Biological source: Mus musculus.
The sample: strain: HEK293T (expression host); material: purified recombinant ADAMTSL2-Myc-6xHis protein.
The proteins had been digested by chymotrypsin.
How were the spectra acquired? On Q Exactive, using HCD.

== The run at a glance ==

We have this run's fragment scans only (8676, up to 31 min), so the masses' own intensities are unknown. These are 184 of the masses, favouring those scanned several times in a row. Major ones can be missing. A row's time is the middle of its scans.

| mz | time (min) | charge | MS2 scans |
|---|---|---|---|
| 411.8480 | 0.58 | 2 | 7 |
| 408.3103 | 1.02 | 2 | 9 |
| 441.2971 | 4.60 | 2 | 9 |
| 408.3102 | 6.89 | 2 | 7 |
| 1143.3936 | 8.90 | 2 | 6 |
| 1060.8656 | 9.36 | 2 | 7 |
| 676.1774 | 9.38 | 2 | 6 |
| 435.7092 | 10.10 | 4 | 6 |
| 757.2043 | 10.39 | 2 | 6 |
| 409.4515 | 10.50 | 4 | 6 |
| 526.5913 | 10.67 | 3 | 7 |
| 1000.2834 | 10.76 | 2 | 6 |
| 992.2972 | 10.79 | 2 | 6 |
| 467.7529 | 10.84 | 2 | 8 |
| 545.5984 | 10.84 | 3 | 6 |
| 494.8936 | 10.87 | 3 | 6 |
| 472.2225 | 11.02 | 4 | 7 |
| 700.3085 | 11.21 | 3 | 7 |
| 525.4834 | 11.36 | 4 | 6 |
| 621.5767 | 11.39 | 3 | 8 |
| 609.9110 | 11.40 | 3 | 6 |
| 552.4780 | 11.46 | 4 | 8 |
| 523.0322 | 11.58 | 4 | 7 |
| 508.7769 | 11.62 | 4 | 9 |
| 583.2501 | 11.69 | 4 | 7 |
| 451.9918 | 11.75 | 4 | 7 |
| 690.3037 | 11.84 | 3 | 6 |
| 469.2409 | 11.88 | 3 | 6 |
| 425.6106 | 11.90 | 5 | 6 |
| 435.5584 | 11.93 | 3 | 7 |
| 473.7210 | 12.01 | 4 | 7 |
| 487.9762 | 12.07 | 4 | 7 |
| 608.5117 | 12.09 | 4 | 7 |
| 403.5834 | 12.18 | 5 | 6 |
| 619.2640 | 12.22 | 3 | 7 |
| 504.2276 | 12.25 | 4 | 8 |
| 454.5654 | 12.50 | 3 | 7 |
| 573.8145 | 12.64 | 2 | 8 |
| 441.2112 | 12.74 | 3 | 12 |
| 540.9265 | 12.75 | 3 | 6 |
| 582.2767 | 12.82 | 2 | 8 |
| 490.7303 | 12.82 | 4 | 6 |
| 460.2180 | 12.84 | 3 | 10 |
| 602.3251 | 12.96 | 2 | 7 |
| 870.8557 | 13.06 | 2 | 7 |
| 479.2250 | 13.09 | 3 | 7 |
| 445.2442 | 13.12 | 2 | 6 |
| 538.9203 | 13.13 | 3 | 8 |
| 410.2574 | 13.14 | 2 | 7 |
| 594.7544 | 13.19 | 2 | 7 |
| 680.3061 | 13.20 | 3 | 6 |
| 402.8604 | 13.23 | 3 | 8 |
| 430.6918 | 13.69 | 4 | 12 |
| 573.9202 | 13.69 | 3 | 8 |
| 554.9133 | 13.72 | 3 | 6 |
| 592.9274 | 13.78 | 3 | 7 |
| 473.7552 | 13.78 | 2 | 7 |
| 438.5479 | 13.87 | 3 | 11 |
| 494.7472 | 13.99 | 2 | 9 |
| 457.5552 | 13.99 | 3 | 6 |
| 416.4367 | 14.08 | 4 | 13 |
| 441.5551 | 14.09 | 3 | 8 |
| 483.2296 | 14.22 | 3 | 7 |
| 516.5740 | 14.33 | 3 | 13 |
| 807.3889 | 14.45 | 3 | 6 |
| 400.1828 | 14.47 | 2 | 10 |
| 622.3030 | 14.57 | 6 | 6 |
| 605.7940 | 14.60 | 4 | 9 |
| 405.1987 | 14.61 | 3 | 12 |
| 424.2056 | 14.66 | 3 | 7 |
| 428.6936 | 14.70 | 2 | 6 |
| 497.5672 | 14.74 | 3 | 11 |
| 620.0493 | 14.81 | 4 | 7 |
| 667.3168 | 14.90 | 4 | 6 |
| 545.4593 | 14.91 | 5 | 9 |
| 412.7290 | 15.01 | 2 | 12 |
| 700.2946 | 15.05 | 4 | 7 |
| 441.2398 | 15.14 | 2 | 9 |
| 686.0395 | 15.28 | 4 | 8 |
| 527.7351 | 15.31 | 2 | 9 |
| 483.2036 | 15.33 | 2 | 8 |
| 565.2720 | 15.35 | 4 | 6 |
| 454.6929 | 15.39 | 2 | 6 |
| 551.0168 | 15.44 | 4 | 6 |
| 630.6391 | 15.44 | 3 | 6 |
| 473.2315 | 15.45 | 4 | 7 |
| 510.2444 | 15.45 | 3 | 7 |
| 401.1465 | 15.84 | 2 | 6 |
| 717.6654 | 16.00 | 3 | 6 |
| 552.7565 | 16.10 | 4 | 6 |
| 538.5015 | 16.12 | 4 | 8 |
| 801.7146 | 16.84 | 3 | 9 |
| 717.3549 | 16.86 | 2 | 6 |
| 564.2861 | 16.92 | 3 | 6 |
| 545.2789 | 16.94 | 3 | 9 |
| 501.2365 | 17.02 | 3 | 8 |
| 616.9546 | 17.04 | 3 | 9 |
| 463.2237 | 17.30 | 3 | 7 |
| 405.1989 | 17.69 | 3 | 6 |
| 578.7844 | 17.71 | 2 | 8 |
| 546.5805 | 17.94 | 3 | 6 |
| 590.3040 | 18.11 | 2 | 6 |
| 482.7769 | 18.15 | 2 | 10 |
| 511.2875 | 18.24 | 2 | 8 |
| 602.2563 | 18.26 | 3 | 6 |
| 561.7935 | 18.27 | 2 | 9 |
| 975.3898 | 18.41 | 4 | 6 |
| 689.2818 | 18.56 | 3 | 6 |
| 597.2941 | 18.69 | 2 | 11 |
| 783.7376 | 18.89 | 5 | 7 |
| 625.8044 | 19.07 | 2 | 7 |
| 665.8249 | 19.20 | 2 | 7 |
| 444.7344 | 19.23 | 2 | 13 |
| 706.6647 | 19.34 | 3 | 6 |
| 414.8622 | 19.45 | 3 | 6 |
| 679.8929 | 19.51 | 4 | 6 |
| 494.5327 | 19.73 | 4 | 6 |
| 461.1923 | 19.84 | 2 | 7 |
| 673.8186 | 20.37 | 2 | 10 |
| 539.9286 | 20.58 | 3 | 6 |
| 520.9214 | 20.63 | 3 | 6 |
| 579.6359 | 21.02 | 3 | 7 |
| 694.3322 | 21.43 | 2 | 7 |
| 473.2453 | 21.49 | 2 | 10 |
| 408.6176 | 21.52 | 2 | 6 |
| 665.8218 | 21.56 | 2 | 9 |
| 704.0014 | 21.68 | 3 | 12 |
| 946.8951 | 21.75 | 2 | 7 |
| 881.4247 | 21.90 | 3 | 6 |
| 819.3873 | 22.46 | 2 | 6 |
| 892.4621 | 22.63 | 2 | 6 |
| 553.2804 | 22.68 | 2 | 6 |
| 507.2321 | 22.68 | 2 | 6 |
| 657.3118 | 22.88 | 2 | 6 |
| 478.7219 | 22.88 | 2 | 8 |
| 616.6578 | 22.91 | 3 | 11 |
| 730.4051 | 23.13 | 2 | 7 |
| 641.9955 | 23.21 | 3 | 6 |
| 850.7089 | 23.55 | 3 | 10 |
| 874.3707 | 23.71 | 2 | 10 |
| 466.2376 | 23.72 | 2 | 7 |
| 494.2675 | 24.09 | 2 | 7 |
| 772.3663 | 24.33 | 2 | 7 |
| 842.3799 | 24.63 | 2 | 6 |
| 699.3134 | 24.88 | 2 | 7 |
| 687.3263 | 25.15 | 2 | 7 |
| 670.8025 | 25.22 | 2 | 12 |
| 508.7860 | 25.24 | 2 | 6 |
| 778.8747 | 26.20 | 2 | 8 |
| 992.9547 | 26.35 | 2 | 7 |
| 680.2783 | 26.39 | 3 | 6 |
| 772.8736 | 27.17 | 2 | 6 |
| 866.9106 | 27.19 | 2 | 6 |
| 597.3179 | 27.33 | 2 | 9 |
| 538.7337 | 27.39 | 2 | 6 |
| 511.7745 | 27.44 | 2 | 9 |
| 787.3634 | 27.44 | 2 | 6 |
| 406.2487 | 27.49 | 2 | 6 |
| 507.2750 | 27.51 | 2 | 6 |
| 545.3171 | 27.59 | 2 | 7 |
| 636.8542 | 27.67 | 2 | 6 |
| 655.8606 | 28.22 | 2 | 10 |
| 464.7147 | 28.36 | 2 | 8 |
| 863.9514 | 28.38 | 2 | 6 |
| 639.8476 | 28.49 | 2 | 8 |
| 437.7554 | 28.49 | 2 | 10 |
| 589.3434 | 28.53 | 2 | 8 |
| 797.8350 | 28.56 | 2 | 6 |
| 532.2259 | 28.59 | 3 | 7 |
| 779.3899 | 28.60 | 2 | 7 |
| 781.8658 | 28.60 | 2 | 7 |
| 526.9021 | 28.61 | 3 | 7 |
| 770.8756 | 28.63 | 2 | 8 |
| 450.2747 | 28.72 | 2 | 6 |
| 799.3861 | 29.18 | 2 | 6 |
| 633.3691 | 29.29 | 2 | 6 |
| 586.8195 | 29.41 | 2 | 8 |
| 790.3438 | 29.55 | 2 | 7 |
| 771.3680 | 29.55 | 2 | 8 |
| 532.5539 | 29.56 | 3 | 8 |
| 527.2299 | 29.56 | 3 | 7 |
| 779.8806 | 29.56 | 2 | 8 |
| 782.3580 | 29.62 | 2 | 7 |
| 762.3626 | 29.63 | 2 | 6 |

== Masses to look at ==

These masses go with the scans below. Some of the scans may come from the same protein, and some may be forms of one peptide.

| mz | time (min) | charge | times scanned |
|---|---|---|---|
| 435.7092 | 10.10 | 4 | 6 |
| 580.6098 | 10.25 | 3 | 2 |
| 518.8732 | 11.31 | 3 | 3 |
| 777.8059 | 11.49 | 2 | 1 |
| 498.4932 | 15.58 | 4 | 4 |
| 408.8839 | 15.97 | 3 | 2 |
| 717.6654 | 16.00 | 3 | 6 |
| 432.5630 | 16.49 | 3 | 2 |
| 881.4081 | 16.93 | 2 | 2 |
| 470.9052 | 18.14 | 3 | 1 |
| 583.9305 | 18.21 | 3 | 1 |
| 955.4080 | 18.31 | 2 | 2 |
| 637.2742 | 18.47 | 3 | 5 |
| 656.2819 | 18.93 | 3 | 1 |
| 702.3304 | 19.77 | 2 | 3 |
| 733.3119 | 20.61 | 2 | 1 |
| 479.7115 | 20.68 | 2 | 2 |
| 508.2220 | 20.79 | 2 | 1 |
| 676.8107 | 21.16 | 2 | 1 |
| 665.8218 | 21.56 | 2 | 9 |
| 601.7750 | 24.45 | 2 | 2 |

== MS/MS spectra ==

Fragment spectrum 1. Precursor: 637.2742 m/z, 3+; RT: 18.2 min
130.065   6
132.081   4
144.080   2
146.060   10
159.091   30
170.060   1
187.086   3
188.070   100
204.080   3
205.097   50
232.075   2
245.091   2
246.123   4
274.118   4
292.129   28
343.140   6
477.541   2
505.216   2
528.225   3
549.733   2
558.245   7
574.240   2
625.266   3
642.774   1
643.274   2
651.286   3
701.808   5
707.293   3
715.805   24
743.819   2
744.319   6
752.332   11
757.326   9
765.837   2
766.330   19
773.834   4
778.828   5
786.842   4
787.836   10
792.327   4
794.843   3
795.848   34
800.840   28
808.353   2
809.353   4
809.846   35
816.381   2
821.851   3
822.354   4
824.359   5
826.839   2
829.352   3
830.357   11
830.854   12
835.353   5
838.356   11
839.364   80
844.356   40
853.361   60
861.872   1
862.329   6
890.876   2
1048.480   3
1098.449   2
Peptide call: C[Carbamidomethyl]AGREC[Carbamidomethyl]QPRWETSSW
Assignment confidence: secure
Peaks accounted for: 853.361 (b14++), 205.097 (y1), 844.356 (b14-H2O++), 809.846 (b13++), 159.091 (W immonium), 800.840 (b13-H2O++), 292.129 (y2), 715.805 (b11++), 766.330 (b12++), 757.326 (b12-H2O++), 558.245 (b9++), 862.329 (b7), 274.118 (y2-H2O), 204.080 (a2), 1048.480 (y8), 707.293 (b11-NH3++), 187.086 (y1-H2O), 651.286 (b10++), 574.240 (b5), 232.075 (b2), 1098.449 (b9-NH3), 549.733 (b9-NH3++), 643.274 (b10-NH3++ 13C), 642.774 (b10-NH3++)

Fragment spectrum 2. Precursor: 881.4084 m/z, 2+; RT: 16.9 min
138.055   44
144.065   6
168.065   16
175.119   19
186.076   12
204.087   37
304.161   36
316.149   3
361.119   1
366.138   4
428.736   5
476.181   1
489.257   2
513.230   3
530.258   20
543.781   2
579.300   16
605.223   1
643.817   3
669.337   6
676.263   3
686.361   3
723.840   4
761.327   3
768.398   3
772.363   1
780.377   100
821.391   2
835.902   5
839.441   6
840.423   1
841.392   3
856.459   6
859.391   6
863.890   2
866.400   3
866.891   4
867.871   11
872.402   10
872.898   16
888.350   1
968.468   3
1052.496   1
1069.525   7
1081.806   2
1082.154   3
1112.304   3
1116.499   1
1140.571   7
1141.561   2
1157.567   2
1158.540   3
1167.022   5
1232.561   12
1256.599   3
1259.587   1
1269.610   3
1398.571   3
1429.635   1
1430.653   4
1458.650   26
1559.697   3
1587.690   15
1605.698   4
Peptide call: SDLC[Carbamidomethyl]EATEAVRPEER
Assignment confidence: secure
Peaks accounted for: 780.377 (y13++), 304.161 (y2), 1458.650 (b13), 530.258 (y4), 175.119 (y1), 579.300 (y10++), 872.898 (parent-NH3++), 1587.690 (b14), 1232.561 (b11), 872.402 (parent-H2O++), 1069.525 (y9-NH3), 1140.571 (y10-NH3), 839.441 (y7-NH3), 856.459 (y7), 669.337 (y5-NH3), 428.736 (y7++), 1430.653 (a13), 723.840 (y12++), 968.468 (y8-NH3), 768.398 (y6-NH3), 1269.610 (y11-NH3), 316.149 (b3), 1559.697 (a14), 513.230 (y4-NH3), 686.361 (y5), 643.817 (y11++), 676.263 (b6), 543.781 (y9++), 888.350 (b8-H2O), 605.223 (b5), 1429.635 (y12-NH3), 476.181 (b4), 361.119 (int C[Carbamidomethyl]EA)

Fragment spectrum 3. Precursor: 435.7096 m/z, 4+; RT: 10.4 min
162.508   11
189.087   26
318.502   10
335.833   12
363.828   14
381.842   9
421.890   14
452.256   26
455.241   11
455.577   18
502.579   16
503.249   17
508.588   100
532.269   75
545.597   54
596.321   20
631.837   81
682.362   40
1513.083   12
Peptide call: SEC[Carbamidomethyl]TAKC[Carbamidomethyl]GERSVVTR
Assignment confidence: probable
Peaks accounted for: 508.588 (y13+++), 631.837 (y11++), 532.269 (y9++), 682.362 (y12++), 452.256 (y8++), 189.087 (a2), 596.321 (y10++), 455.577 (y12+++ 13C), 455.241 (y12+++)

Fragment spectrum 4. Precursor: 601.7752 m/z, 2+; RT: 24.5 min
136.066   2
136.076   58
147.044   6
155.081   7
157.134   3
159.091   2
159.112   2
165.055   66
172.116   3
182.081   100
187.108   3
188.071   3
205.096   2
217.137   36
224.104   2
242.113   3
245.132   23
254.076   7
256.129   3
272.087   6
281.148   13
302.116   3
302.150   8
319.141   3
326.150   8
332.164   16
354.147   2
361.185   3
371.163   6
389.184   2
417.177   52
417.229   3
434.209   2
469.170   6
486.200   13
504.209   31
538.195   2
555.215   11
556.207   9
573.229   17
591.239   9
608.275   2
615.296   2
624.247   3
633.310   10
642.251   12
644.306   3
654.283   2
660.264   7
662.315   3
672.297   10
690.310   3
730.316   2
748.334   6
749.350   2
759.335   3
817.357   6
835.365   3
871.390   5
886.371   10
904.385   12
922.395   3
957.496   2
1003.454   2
Peptide call: MLSPGFDSSVY
Assignment confidence: secure
Peaks accounted for: 182.081 (y1), 136.076 (Y immonium), 417.177 (int PGFD), 217.137 (a2), 504.209 (int PGFDS), 245.132 (b2), 332.164 (b3), 281.148 (y2), 904.385 (b9-H2O), 633.310 (b6), 591.239 (int PGFDSS), 302.150 (int PGF), 155.081 (int PG), 748.334 (b7), 817.357 (b8-H2O), 871.390 (y8), 922.395 (b9), 187.108 (int SV), 835.365 (b8), 242.113 (int SPG), 205.096 (int GF), 159.112 (int SV-CO), 1003.454 (b10-H2O), 730.316 (b7-H2O), 615.296 (b6-H2O), 389.184 (int SPGF), 224.104 (int SPG-H2O)

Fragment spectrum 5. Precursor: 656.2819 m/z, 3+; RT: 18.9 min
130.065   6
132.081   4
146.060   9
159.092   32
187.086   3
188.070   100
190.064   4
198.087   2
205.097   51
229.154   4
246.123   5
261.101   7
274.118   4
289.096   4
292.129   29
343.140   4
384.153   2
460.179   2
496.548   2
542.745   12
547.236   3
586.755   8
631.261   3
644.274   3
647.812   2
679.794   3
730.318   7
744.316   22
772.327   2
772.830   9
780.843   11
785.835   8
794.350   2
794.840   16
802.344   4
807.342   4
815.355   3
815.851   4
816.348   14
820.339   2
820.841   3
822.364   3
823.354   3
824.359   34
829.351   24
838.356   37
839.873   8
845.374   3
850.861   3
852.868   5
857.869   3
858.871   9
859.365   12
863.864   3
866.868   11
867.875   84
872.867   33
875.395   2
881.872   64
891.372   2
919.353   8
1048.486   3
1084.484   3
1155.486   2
Compared with scan 1, the neutral mass is about 57.02 Da heavier. Shared peaks include that scan's y1, y2 and y8. Moved by the same mass, divided by the ion's charge: that scan's b2 to 289.096, b5 to 631.261, b7 to 919.353, b9++ to 586.755, b10++ to 679.794.
Peptide call: [Carbamidomethyl]-C[Carbamidomethyl]AGREC[Carbamidomethyl]QPRWETSSW
Assignment confidence: probable
Peaks accounted for: 881.872 (b14++), 205.097 (y1), 838.356 (b13++), 872.867 (b14-H2O++), 159.092 (W immonium), 292.129 (y2), 829.351 (b13-H2O++), 744.316 (b11++), 794.840 (b12++), 839.873 (y13++), 919.353 (b7), 785.835 (b12-H2O++), 586.755 (b9++), 261.101 (a2), 190.064 (a1), 289.096 (b2), 274.118 (y2-H2O), 1048.486 (y8), 187.086 (y1-H2O), 631.261 (b5), 679.794 (b10++), 875.395 (y14++), 1155.486 (b9-NH3), 460.179 (b7++)

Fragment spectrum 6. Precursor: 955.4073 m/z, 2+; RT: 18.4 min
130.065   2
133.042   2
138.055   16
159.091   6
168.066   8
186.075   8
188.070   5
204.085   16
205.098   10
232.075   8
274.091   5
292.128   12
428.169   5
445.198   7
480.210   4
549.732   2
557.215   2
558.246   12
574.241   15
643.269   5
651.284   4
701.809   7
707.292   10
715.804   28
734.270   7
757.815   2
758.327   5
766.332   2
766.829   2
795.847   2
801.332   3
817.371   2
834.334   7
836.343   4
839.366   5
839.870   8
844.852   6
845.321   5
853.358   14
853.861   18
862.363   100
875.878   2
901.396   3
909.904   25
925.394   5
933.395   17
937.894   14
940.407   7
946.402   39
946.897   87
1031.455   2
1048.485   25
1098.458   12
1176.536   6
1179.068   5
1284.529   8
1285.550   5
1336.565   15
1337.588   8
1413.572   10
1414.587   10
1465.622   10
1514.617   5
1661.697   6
The same neutral mass as scan 1, in a different charge state and at about the same time. Recurring here: that scan's b9++, b10++, b11++, b12++, b14++, y1, y2 and y8.
Peptide call: C[Carbamidomethyl]AGREC[Carbamidomethyl]QPRWETSSW
Assignment confidence: secure
Peaks accounted for: 946.897 (parent-NH3++), 946.402 (parent-H2O++), 715.804 (b11++), 1048.485 (y8), 853.861 (b14++ 13C), 1336.565 (y10), 574.241 (b5), 853.358 (b14++), 558.246 (b9++), 292.128 (y2), 1098.458 (b9-NH3), 1465.622 (y11), 1414.587 (b11-NH3 13C), 205.098 (y1), 707.292 (b11-NH3++), 1413.572 (b11-NH3), 232.075 (b2), 839.870 (y13++), 1284.529 (b10-NH3), 445.198 (b4), 734.270 (b6), 159.091 (W immonium), 1176.536 (y9), 844.852 (b14-NH3++), 1661.697 (y13-NH3), 1514.617 (b12-NH3), 428.169 (b4-NH3), 480.210 (y4), 651.284 (b10++), 801.332 (b13-NH3++), 549.732 (b9-NH3++), 1031.455 (y8-NH3), 133.042 (a1), 757.815 (b12-NH3++), 766.829 (b12++ 13C), 557.215 (b5-NH3), 766.332 (b12++)

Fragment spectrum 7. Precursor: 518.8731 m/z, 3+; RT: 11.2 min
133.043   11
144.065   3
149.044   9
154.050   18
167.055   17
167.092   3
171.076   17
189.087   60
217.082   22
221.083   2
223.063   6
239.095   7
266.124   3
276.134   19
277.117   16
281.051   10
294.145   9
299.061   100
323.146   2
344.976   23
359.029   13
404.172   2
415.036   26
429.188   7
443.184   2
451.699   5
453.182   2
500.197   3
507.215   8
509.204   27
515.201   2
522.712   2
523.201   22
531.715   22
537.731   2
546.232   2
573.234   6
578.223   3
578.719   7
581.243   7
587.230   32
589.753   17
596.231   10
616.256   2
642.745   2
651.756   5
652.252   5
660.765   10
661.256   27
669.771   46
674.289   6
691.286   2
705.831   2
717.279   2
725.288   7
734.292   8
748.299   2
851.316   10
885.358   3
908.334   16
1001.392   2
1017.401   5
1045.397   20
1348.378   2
Peptide call: SEC[Carbamidomethyl]SRTC[Carbamidomethyl]GEGHQF
Assignment confidence: secure
Peaks accounted for: 189.087 (a2), 669.771 (y11++), 661.256 (y11-NH3++), 217.082 (b2), 276.134 (y2-H2O), 589.753 (y10++), 277.117 (y2-NH3), 133.043 (C(cam) immonium), 660.765 (y11-H2O++), 294.145 (y2), 734.292 (y12++), 581.243 (y10-NH3++), 725.288 (y12-H2O++), 674.289 (y6), 404.172 (int C[Carbamidomethyl]SR), 323.146 (int GHQ), 546.232 (y9++)

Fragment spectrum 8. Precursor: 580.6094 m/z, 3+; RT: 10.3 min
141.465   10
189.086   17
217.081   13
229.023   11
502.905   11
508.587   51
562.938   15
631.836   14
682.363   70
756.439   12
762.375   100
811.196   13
Same neutral mass as scan 3, at another charge and at about the same time. The peaks in common include that scan's y11++, y12++ and y13+++.
Peptide call: SEC[Carbamidomethyl]TAKC[Carbamidomethyl]GERSVVTR
Assignment confidence: uncertain
Peaks accounted for: 762.375 (y13++), 682.363 (y12++), 508.587 (y13+++), 189.086 (a2), 631.836 (y11++), 217.081 (b2)

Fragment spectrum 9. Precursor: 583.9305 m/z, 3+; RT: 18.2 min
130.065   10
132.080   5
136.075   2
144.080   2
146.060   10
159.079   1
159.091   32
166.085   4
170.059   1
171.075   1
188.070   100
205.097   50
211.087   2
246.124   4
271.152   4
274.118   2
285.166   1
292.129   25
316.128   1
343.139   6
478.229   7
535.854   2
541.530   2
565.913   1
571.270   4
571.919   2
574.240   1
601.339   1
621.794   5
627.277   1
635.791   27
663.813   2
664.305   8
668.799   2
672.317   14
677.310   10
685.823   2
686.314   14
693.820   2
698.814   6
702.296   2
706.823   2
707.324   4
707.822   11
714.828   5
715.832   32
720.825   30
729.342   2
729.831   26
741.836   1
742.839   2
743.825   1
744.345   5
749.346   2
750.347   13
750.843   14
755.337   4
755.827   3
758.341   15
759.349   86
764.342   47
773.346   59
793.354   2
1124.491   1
Relative to scan 6, the neutral mass is about 160.03 Da lighter. Shared peaks include scan 6's y1 and y2. Shifted by that mass, divided by the ion's charge: that scan's b4 to 285.166 (b3 here), b6 to 574.240 (b5 here), b9++ to 478.229 (b8++ here), b10++ to 571.270 (b9++ here), b11++ to 635.791 (b10++ here).
Peptide call: AGREC[Carbamidomethyl]QPRWETSSW
Assignment confidence: secure
Peaks accounted for: 773.346 (b13++), 205.097 (y1), 764.342 (b13-H2O++), 159.091 (W immonium), 720.825 (b12-H2O++), 635.791 (b10++), 729.831 (b12++), 292.129 (y2), 686.314 (b11++), 677.310 (b11-H2O++), 478.229 (b8++), 343.139 (b6-NH3++), 571.270 (b9++), 274.118 (y2-H2O), 702.296 (b6), 574.240 (b5), 316.128 (int WE), 627.277 (b10-NH3++), 285.166 (b3)

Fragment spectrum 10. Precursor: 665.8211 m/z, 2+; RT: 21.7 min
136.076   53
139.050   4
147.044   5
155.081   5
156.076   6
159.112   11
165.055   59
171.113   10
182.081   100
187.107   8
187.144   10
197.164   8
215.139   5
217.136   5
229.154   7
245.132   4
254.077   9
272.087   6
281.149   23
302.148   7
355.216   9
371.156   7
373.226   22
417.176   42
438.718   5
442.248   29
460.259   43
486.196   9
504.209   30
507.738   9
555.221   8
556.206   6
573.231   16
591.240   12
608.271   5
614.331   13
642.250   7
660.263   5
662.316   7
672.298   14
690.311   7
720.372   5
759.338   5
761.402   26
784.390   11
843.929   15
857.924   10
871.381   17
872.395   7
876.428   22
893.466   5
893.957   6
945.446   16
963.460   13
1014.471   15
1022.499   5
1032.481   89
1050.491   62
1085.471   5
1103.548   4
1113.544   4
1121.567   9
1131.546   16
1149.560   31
Compared with scan 4, this peptide measures about 128.09 Da heavier. Recurring here: scan 4's y1, y2 and y8. Moved by the same mass: that scan's b2 to 373.226 (b3 here), b3 to 460.259 (b4 here), b6 to 761.402 (b7 here), b7 to 876.428 (b8 here), b8 to 963.460 (b9 here).
Peptide call: KMLSPGFDSSVY
Assignment confidence: secure
Peaks accounted for: 182.081 (y1), 1032.481 (b10-H2O), 1050.491 (b10), 136.076 (Y immonium), 460.259 (b4), 417.176 (int PGFD), 1149.560 (b11), 504.209 (int PGFDS), 442.248 (b4-H2O), 761.402 (b7), 281.149 (y2), 876.428 (b8), 373.226 (b3), 871.381 (y8), 1131.546 (b11-H2O), 945.446 (b9-H2O), 963.460 (b9), 614.331 (b6), 591.240 (int PGFDSS), 159.112 (int SV-CO), 1121.567 (a11), 355.216 (b3-H2O), 187.107 (int SV), 302.148 (int PGF), 217.136 (int ML-CO), 438.718 (b8++), 1022.499 (a10), 155.081 (int PG), 245.132 (int ML)

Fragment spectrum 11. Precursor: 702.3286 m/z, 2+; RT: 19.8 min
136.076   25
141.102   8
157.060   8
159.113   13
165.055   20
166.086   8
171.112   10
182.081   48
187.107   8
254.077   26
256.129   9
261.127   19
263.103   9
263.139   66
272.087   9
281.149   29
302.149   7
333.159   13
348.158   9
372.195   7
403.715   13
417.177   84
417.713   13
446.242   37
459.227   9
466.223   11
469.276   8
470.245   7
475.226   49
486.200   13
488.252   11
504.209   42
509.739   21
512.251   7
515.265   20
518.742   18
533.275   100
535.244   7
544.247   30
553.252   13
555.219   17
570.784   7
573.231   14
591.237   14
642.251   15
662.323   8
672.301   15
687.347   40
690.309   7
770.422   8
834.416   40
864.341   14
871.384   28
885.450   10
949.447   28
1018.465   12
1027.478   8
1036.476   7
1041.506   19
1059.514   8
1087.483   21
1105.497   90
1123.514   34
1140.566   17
Relative to scan 10, the neutral mass is about 73.02 Da heavier. The peaks in common include scan 10's y1, y2 and y8. Moved by the same mass: scan 10's b3 to 446.242, b4 to 533.275, b6 to 687.347, b7 to 834.416, b8 to 949.447.
Peptide call: [Carbamidomethyl]-KM[Oxidation]LSPGFDSSVY
Assignment confidence: uncertain
Alternatives: K[Carbamidomethyl]M[Oxidation]LSPGFDSSVY (outside chance)
Peaks accounted for (best match): 533.275 (b4), 1105.497 (b10-H2O), 417.177 (int PGFD), 263.139 (y2-H2O), 475.226 (b8++), 182.081 (y1), 504.209 (int PGFDS), 687.347 (b6), 834.416 (b7), 446.242 (b3), 1123.514 (b10), 281.149 (y2), 871.384 (y8), 949.447 (b8), 136.076 (Y immonium), 509.739 (b9-H2O++), 515.265 (b4-H2O), 261.127 (int M[Oxidation]L), 518.742 (b9++), 591.237 (int PGFDSS), 553.252 (b10-H2O++), 333.159 (b2), 417.713 (b7++), 159.113 (int SV-CO), 1018.465 (b9-H2O), 466.223 (b8-H2O++), 885.450 (b8-CH4SO), 263.103 (int FD), 348.158 (int M[Oxidation]LS), 770.422 (b7-CH4SO), 1059.514 (b10-CH4SO), 469.276 (b4-CH4SO), 187.107 (int SV), 1036.476 (b9), 302.149 (int PGF)

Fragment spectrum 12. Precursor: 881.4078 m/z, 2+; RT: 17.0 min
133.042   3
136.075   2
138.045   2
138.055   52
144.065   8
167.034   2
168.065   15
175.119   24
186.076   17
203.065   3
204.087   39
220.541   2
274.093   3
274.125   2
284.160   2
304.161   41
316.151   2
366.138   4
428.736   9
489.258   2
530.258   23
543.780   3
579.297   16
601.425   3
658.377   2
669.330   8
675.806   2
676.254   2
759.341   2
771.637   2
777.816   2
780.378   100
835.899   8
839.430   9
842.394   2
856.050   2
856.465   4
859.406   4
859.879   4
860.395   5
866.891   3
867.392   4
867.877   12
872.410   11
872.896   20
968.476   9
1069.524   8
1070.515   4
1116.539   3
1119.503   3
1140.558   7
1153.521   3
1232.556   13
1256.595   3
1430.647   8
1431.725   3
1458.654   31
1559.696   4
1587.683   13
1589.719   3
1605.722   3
The same precursor as scan 2 and at about the same time. The peaks in common include that scan's y1, y2, y4, y7, y7++, y9++, y10++ and y13++.
Peptide call: SDLC[Carbamidomethyl]EATEAVRPEER
Assignment confidence: secure
Peaks accounted for: 780.378 (y13++), 304.161 (y2), 1458.654 (b13), 175.119 (y1), 530.258 (y4), 872.896 (parent-NH3++), 579.297 (y10++), 1232.556 (b11), 1587.683 (b14), 872.410 (parent-H2O++), 968.476 (y8-NH3), 428.736 (y7++), 839.430 (y7-NH3), 669.330 (y5-NH3), 1069.524 (y9-NH3), 1430.647 (a13), 1140.558 (y10-NH3), 856.465 (y7), 1559.696 (a14), 543.780 (y9++), 133.042 (C(cam) immonium), 203.065 (b2), 316.151 (b3), 676.254 (b6)

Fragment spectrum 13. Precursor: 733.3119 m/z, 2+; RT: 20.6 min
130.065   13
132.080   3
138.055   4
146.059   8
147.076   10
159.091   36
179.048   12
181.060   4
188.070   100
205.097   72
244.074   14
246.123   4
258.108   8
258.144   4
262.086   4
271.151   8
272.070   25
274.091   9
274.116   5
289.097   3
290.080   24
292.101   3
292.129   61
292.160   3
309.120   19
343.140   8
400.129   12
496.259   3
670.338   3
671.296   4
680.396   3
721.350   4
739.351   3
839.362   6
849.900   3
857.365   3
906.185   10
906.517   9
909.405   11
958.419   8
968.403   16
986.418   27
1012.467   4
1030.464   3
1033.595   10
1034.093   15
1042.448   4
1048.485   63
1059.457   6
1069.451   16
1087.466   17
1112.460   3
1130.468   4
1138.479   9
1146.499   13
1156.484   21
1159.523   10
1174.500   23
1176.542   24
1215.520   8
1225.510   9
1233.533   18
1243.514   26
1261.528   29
Compared with scan 9, the neutral mass is about 284.16 Da lighter. Recurring here: that scan's y1 and y2. Moved by the same mass: scan 9's b5 to 290.080 (b2 here).
Peptide call: EC[Carbamidomethyl]QPRWETSSW
Assignment confidence: secure
Peaks accounted for: 205.097 (y1), 1048.485 (y8), 292.129 (y2), 159.091 (W immonium), 1261.528 (b10), 986.418 (b7), 1243.514 (b10-H2O), 272.070 (b2-H2O), 1176.542 (y9), 290.080 (b2), 1174.500 (b9), 1156.484 (b9-H2O), 1233.533 (a10), 1087.466 (b8), 968.403 (b7-H2O), 1069.451 (b8-H2O), 1146.499 (a9), 400.129 (b3-H2O), 1159.523 (y9-NH3), 958.419 (a7), 839.362 (b6-H2O), 274.116 (y2-H2O), 671.296 (b5), 262.086 (a2), 857.365 (b6), 1030.464 (y8-H2O), 289.097 (int C[Carbamidomethyl]Q)

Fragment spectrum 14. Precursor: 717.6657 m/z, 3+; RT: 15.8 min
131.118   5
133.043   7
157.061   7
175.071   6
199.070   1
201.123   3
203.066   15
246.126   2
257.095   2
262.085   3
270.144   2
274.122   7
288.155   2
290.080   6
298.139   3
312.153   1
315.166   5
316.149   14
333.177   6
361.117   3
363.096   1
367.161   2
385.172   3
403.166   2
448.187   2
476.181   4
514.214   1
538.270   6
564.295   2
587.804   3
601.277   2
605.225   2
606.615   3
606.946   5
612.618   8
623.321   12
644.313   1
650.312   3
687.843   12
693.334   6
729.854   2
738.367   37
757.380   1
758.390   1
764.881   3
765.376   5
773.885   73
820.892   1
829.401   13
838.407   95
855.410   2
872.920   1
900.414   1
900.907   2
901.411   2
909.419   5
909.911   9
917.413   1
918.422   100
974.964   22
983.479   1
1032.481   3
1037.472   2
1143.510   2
Relative to scan 2, the neutral mass is about 389.17 Da heavier. Recurring here: scan 2's b3, b4 and b5. Moved by the same mass, divided by the ion's charge: scan 2's y1 to 564.295 (y4 here), y2 to 693.334 (y5 here), y7++ to 623.321 (y10++ here), y9++ to 738.367 (y12++ here), y10++ to 773.885 (y13++ here).
Peptide call: SDLC[Carbamidomethyl]EATEAVRPEERKTC[Carbamidomethyl]
Assignment confidence: secure
Peaks accounted for: 918.422 (y15++), 838.407 (y14++), 773.885 (y13++), 738.367 (y12++), 974.964 (y16++), 203.066 (b2), 316.149 (b3), 829.401 (y14-H2O++), 687.843 (y11++), 623.321 (y10++), 909.911 (y15-NH3++), 612.618 (y15+++), 274.122 (int LC[Carbamidomethyl]), 133.043 (C(cam) immonium), 290.080 (int C[Carbamidomethyl]E), 175.071 (a2), 693.334 (y5), 538.270 (y8++), 909.419 (y15-H2O++), 765.376 (y13-NH3++), 476.181 (b4), 361.117 (int C[Carbamidomethyl]EA), 587.804 (y9++), 650.312 (y16+++), 298.139 (b3-H2O), 764.881 (y13-H2O++), 262.085 (y2-H2O), 1032.481 (y17++), 288.155 (a3), 901.411 (y7-H2O), 403.166 (int LC[Carbamidomethyl]E), 448.187 (a4), 246.126 (int LC[Carbamidomethyl]-CO), 564.295 (y4), 605.225 (b5), 729.854 (y12-NH3++)

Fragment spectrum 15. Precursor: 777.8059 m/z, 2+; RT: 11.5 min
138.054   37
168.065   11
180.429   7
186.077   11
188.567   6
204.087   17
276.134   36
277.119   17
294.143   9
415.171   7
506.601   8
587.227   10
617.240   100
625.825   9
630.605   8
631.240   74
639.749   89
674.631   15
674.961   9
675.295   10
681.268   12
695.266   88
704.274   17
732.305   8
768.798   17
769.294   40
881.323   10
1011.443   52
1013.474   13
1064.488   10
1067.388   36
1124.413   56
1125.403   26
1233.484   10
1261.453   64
Peptide call: SEC[Carbamidomethyl]SRTC[Carbamidomethyl]GEGHQF
Assignment confidence: probable
Peaks accounted for: 695.266 (b12++), 631.240 (b11++), 1261.453 (b11), 1124.413 (b10), 769.294 (parent-NH3++), 1067.388 (b9), 276.134 (y2-H2O), 277.119 (y2-NH3), 704.274 (b6-NH3), 768.798 (parent-H2O++), 881.323 (b7), 294.143 (y2)

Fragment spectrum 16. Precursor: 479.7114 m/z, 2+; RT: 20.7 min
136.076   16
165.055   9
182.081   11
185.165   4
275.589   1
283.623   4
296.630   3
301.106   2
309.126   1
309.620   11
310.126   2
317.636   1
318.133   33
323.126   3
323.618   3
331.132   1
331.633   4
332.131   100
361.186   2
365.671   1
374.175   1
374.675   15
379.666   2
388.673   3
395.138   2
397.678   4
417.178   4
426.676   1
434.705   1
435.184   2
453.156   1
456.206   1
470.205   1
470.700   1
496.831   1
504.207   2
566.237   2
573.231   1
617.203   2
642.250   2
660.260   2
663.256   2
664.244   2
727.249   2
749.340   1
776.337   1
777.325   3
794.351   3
Peptide call: SPGFDSSVY
Assignment confidence: favoured
Peaks accounted for: 136.076 (Y immonium), 182.081 (y1), 504.207 (b5), 660.260 (b7-H2O), 573.231 (b6-H2O), 470.700 (parent-H2O++)

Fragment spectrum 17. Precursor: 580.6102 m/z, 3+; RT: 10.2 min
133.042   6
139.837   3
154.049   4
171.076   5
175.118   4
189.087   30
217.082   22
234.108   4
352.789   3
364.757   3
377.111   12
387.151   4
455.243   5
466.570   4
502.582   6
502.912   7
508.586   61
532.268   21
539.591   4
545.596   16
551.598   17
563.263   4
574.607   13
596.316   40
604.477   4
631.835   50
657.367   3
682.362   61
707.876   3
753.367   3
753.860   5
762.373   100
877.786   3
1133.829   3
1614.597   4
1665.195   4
The same neutral mass as scan 3, at another charge and at about the same time. The peaks in common include scan 3's y9++, y10++, y11++, y12++, y12+++ and y13+++.
Peptide call: SEC[Carbamidomethyl]TAKC[Carbamidomethyl]GERSVVTR
Assignment confidence: probable
Peaks accounted for: 762.373 (y13++), 682.362 (y12++), 508.586 (y13+++), 631.835 (y11++), 596.316 (y10++), 189.087 (a2), 217.082 (b2), 532.268 (y9++), 551.598 (y14+++), 574.607 (parent-H2O+++), 377.111 (b3), 133.042 (C(cam) immonium), 753.860 (y13-NH3++), 455.243 (y12+++), 175.118 (y1), 753.367 (y13-H2O++)

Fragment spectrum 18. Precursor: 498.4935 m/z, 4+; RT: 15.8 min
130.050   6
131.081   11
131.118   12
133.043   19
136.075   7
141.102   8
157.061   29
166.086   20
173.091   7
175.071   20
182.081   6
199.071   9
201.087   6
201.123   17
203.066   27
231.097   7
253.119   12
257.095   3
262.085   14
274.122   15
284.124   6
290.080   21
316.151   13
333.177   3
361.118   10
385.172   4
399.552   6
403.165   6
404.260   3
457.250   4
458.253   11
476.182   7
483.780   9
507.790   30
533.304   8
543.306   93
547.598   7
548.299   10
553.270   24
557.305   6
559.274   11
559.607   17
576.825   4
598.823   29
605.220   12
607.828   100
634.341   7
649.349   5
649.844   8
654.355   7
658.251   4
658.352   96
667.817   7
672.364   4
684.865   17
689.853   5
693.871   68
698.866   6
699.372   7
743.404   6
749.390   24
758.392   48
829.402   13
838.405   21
Against scan 14, this peptide measures about 160.03 Da lighter. Shared peaks include that scan's b2, b3, b4 and b5. Moved by the same mass, divided by the ion's charge: that scan's y4 to 404.260 (y3 here), y5 to 533.304 (y4 here), y8++ to 458.253 (y7++ here), y9++ to 507.790 (y8++ here), y10++ to 543.306 (y9++ here).
Peptide call: SDLC[Carbamidomethyl]EATEAVRPEERKT
Assignment confidence: secure
Peaks accounted for: 607.828 (y10++), 658.352 (y11++), 543.306 (y9++), 693.871 (y12++), 758.392 (y13++), 507.790 (y8++), 598.823 (y10-H2O++), 203.066 (b2), 749.390 (y13-H2O++), 290.080 (int C[Carbamidomethyl]E), 838.405 (y14++), 175.071 (a2), 133.043 (C(cam) immonium), 559.607 (y14+++ 13C), 684.865 (y12-H2O++), 274.122 (int LC[Carbamidomethyl]), 262.085 (int C[Carbamidomethyl]E-CO), 316.151 (b3), 829.402 (y14-H2O++), 605.220 (b5), 458.253 (y7++), 559.274 (y14+++), 361.118 (int C[Carbamidomethyl]EA), 533.304 (y4), 649.844 (y11-NH3++), 476.182 (b4), 173.091 (int AT), 231.097 (int TE), 403.165 (int LC[Carbamidomethyl]E), 201.087 (int EA), 649.349 (y11-H2O++), 658.251 (b6-H2O), 404.260 (y3)

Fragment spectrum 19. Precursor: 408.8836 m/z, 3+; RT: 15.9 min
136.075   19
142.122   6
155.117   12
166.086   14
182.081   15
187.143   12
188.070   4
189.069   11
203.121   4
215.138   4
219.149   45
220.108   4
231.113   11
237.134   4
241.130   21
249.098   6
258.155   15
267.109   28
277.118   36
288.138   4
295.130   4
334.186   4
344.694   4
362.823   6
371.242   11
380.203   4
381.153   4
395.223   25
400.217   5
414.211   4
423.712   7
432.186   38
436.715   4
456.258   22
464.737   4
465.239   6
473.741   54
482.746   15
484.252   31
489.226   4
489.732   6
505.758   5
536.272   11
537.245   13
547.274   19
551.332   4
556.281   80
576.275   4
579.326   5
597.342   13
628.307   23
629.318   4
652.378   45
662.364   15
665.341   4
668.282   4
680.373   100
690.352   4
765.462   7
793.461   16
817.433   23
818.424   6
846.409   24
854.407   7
Peptide call: LTRPEPVHEF
Assignment confidence: secure
Peaks accounted for: 556.281 (y9++), 432.186 (y3), 277.118 (y2-H2O), 484.252 (int TRPE), 628.307 (y5), 547.274 (y9-H2O++), 793.461 (b7), 166.086 (y1), 597.342 (b5), 187.143 (a2), 371.242 (b3), 765.462 (a7), 854.407 (y7), 505.758 (y8++), 579.326 (b5-H2O), 295.130 (y2), 334.186 (int PVH), 215.138 (b2)

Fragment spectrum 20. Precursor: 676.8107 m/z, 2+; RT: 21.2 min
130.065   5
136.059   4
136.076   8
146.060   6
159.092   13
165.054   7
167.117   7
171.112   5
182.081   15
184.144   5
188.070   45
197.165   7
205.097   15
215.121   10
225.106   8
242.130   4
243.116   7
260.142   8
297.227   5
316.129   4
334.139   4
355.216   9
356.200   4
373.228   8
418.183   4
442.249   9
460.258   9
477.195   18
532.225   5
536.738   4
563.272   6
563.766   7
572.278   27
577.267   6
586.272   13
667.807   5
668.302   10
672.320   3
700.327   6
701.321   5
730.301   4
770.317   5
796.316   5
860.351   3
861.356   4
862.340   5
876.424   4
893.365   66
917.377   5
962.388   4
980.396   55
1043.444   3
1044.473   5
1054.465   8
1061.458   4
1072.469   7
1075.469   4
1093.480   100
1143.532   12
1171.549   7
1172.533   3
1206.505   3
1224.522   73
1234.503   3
Peptide call: no peptide assigned

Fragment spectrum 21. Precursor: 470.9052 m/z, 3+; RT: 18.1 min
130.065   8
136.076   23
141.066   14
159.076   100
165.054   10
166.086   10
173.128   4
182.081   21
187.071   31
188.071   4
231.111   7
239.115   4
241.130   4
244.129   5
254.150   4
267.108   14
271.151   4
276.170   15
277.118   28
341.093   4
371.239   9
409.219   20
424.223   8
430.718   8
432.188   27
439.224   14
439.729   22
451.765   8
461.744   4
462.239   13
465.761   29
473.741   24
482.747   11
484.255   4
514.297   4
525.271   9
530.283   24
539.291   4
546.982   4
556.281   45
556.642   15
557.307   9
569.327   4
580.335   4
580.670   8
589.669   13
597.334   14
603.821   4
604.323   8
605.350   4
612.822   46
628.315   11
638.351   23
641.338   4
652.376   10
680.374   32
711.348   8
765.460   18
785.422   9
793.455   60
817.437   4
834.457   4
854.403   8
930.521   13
Against scan 19, the neutral mass is about 186.06 Da heavier. The peaks in common include that scan's y1, y3, y5, y7 and y9++. Moved by the same mass: scan 19's b3 to 557.307 (b5 here).
Peptide call: DALTRPEPVHEF
Assignment confidence: secure
Peaks accounted for: 159.076 (a2), 612.822 (y10++), 556.281 (y9++), 187.071 (b2), 277.118 (y2-H2O), 432.188 (y3), 628.315 (y5), 166.086 (y1), 557.307 (b5), 371.239 (int LTR), 854.403 (y7), 603.821 (y10-H2O++), 484.255 (int TRPE), 539.291 (b5-H2O)

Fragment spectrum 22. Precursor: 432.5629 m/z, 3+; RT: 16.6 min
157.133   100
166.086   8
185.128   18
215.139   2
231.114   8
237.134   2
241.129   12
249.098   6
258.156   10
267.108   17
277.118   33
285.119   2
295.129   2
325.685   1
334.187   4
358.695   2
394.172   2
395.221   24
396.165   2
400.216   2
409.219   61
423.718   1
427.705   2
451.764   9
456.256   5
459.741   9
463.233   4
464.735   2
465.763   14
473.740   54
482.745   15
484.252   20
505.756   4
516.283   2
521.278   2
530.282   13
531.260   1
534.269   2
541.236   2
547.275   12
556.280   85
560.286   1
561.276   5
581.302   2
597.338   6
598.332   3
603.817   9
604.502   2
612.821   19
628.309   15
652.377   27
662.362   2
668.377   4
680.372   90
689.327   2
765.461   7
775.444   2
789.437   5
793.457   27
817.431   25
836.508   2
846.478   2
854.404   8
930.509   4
Compared with scan 19, the neutral mass is about 71.04 Da heavier. Shared peaks include scan 19's y1, y2, y5, y7, y8++ and y9++. Shifted by that mass: scan 19's b5 to 668.377 (b6 here).
Peptide call: ALTRPEPVHEF
Assignment confidence: secure
Peaks accounted for: 157.133 (a2), 556.280 (y9++), 277.118 (y2-H2O), 484.252 (int TRPE), 612.821 (y10++), 185.128 (b2), 628.309 (y5), 547.275 (y9-H2O++), 603.817 (y10-H2O++), 166.086 (y1), 854.404 (y7), 505.756 (y8++), 463.233 (int EPVH), 668.377 (b6), 334.187 (int PVH), 295.129 (y2), 689.327 (int PEPVHE), 427.705 (y7++), 846.478 (b8-H2O), 531.260 (y4), 325.685 (b6-H2O++), 560.286 (int PEPVH)

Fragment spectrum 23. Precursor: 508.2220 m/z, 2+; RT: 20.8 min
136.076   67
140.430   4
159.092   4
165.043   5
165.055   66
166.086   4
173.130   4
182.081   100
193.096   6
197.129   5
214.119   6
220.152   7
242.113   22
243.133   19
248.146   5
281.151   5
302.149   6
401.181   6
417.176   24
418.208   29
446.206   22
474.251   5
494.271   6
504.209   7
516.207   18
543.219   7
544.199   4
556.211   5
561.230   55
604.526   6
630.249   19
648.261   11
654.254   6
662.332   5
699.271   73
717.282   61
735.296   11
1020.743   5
Relative to scan 4, the neutral mass is about 187.11 Da lighter. Recurring here: that scan's y1 and y2. Moved by the same mass: that scan's b6 to 446.206 (b4 here), b7 to 561.230 (b5 here), b8 to 648.261 (b6 here), b9 to 735.296 (b7 here).
Peptide call: [Carbamidomethyl]-SPGFDSSVY
Assignment confidence: favoured
Peaks accounted for: 182.081 (y1), 136.076 (Y immonium), 717.282 (b7-H2O), 561.230 (b5), 418.208 (a4), 417.176 (int PGFD), 446.206 (b4), 242.113 (b2), 630.249 (b6-H2O), 735.296 (b7), 648.261 (b6), 504.209 (int PGFDS), 543.219 (b5-H2O), 214.119 (a2), 302.149 (int PGF), 281.151 (y2)

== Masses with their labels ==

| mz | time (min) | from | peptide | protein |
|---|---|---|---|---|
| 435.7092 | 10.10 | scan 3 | SEC[Carbamidomethyl]TAKC[Carbamidomethyl]GERSVVTR | Adamtsl2 |
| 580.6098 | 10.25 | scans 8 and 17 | SEC[Carbamidomethyl]TAKC[Carbamidomethyl]GERSVVTR | Adamtsl2 |
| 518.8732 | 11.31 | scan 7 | SEC[Carbamidomethyl]SRTC[Carbamidomethyl]GEGHQF | Adamtsl2 |
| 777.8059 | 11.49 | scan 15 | SEC[Carbamidomethyl]SRTC[Carbamidomethyl]GEGHQF | Adamtsl2 |
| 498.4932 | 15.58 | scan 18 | SDLC[Carbamidomethyl]EATEAVRPEERKT | Adamtsl2 |
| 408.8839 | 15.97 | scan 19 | LTRPEPVHEF | Adamtsl2 |
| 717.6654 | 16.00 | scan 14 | SDLC[Carbamidomethyl]EATEAVRPEERKTC[Carbamidomethyl] | Adamtsl2 |
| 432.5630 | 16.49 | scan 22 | ALTRPEPVHEF | Adamtsl2 |
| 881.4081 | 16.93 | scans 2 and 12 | SDLC[Carbamidomethyl]EATEAVRPEER | Adamtsl2 |
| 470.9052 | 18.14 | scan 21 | DALTRPEPVHEF | Adamtsl2 |
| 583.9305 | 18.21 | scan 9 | AGREC[Carbamidomethyl]QPRWETSSW | Adamtsl2 |
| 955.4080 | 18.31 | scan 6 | C[Carbamidomethyl]AGREC[Carbamidomethyl]QPRWETSSW | Adamtsl2 |
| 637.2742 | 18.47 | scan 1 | C[Carbamidomethyl]AGREC[Carbamidomethyl]QPRWETSSW | Adamtsl2 |
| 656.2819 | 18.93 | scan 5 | [Carbamidomethyl]-C[Carbamidomethyl]AGREC[Carbamidomethyl]QPRWETSSW | Adamtsl2 |
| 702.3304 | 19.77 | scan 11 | [Carbamidomethyl]-KM[Oxidation]LSPGFDSSVY (site uncertain) | Adamtsl2 |
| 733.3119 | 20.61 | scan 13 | EC[Carbamidomethyl]QPRWETSSW | Adamtsl2 |
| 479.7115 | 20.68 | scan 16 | SPGFDSSVY (uncertain) | Adamtsl2, if the peptide is right |
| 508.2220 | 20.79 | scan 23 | [Carbamidomethyl]-SPGFDSSVY (uncertain) | Adamtsl2, if the peptide is right |
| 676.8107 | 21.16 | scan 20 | unknown | - |
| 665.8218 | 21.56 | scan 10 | KMLSPGFDSSVY | Adamtsl2 |
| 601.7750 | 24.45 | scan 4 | MLSPGFDSSVY | Adamtsl2 |

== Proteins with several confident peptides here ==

- Scans 1, 2, 3, 4, 5, 6, 7, 9, 10, 11, 12, 13, 14, 15, 17, 18, 19, 21 and 22: 13 peptides of ADAMTS-like protein 2 (Adamtsl2, Q7TSK7). These scans cover residues 611-650, 657-686 and 701-715 of its 957 residues. Scans 8, 16 and 23 may belong here too.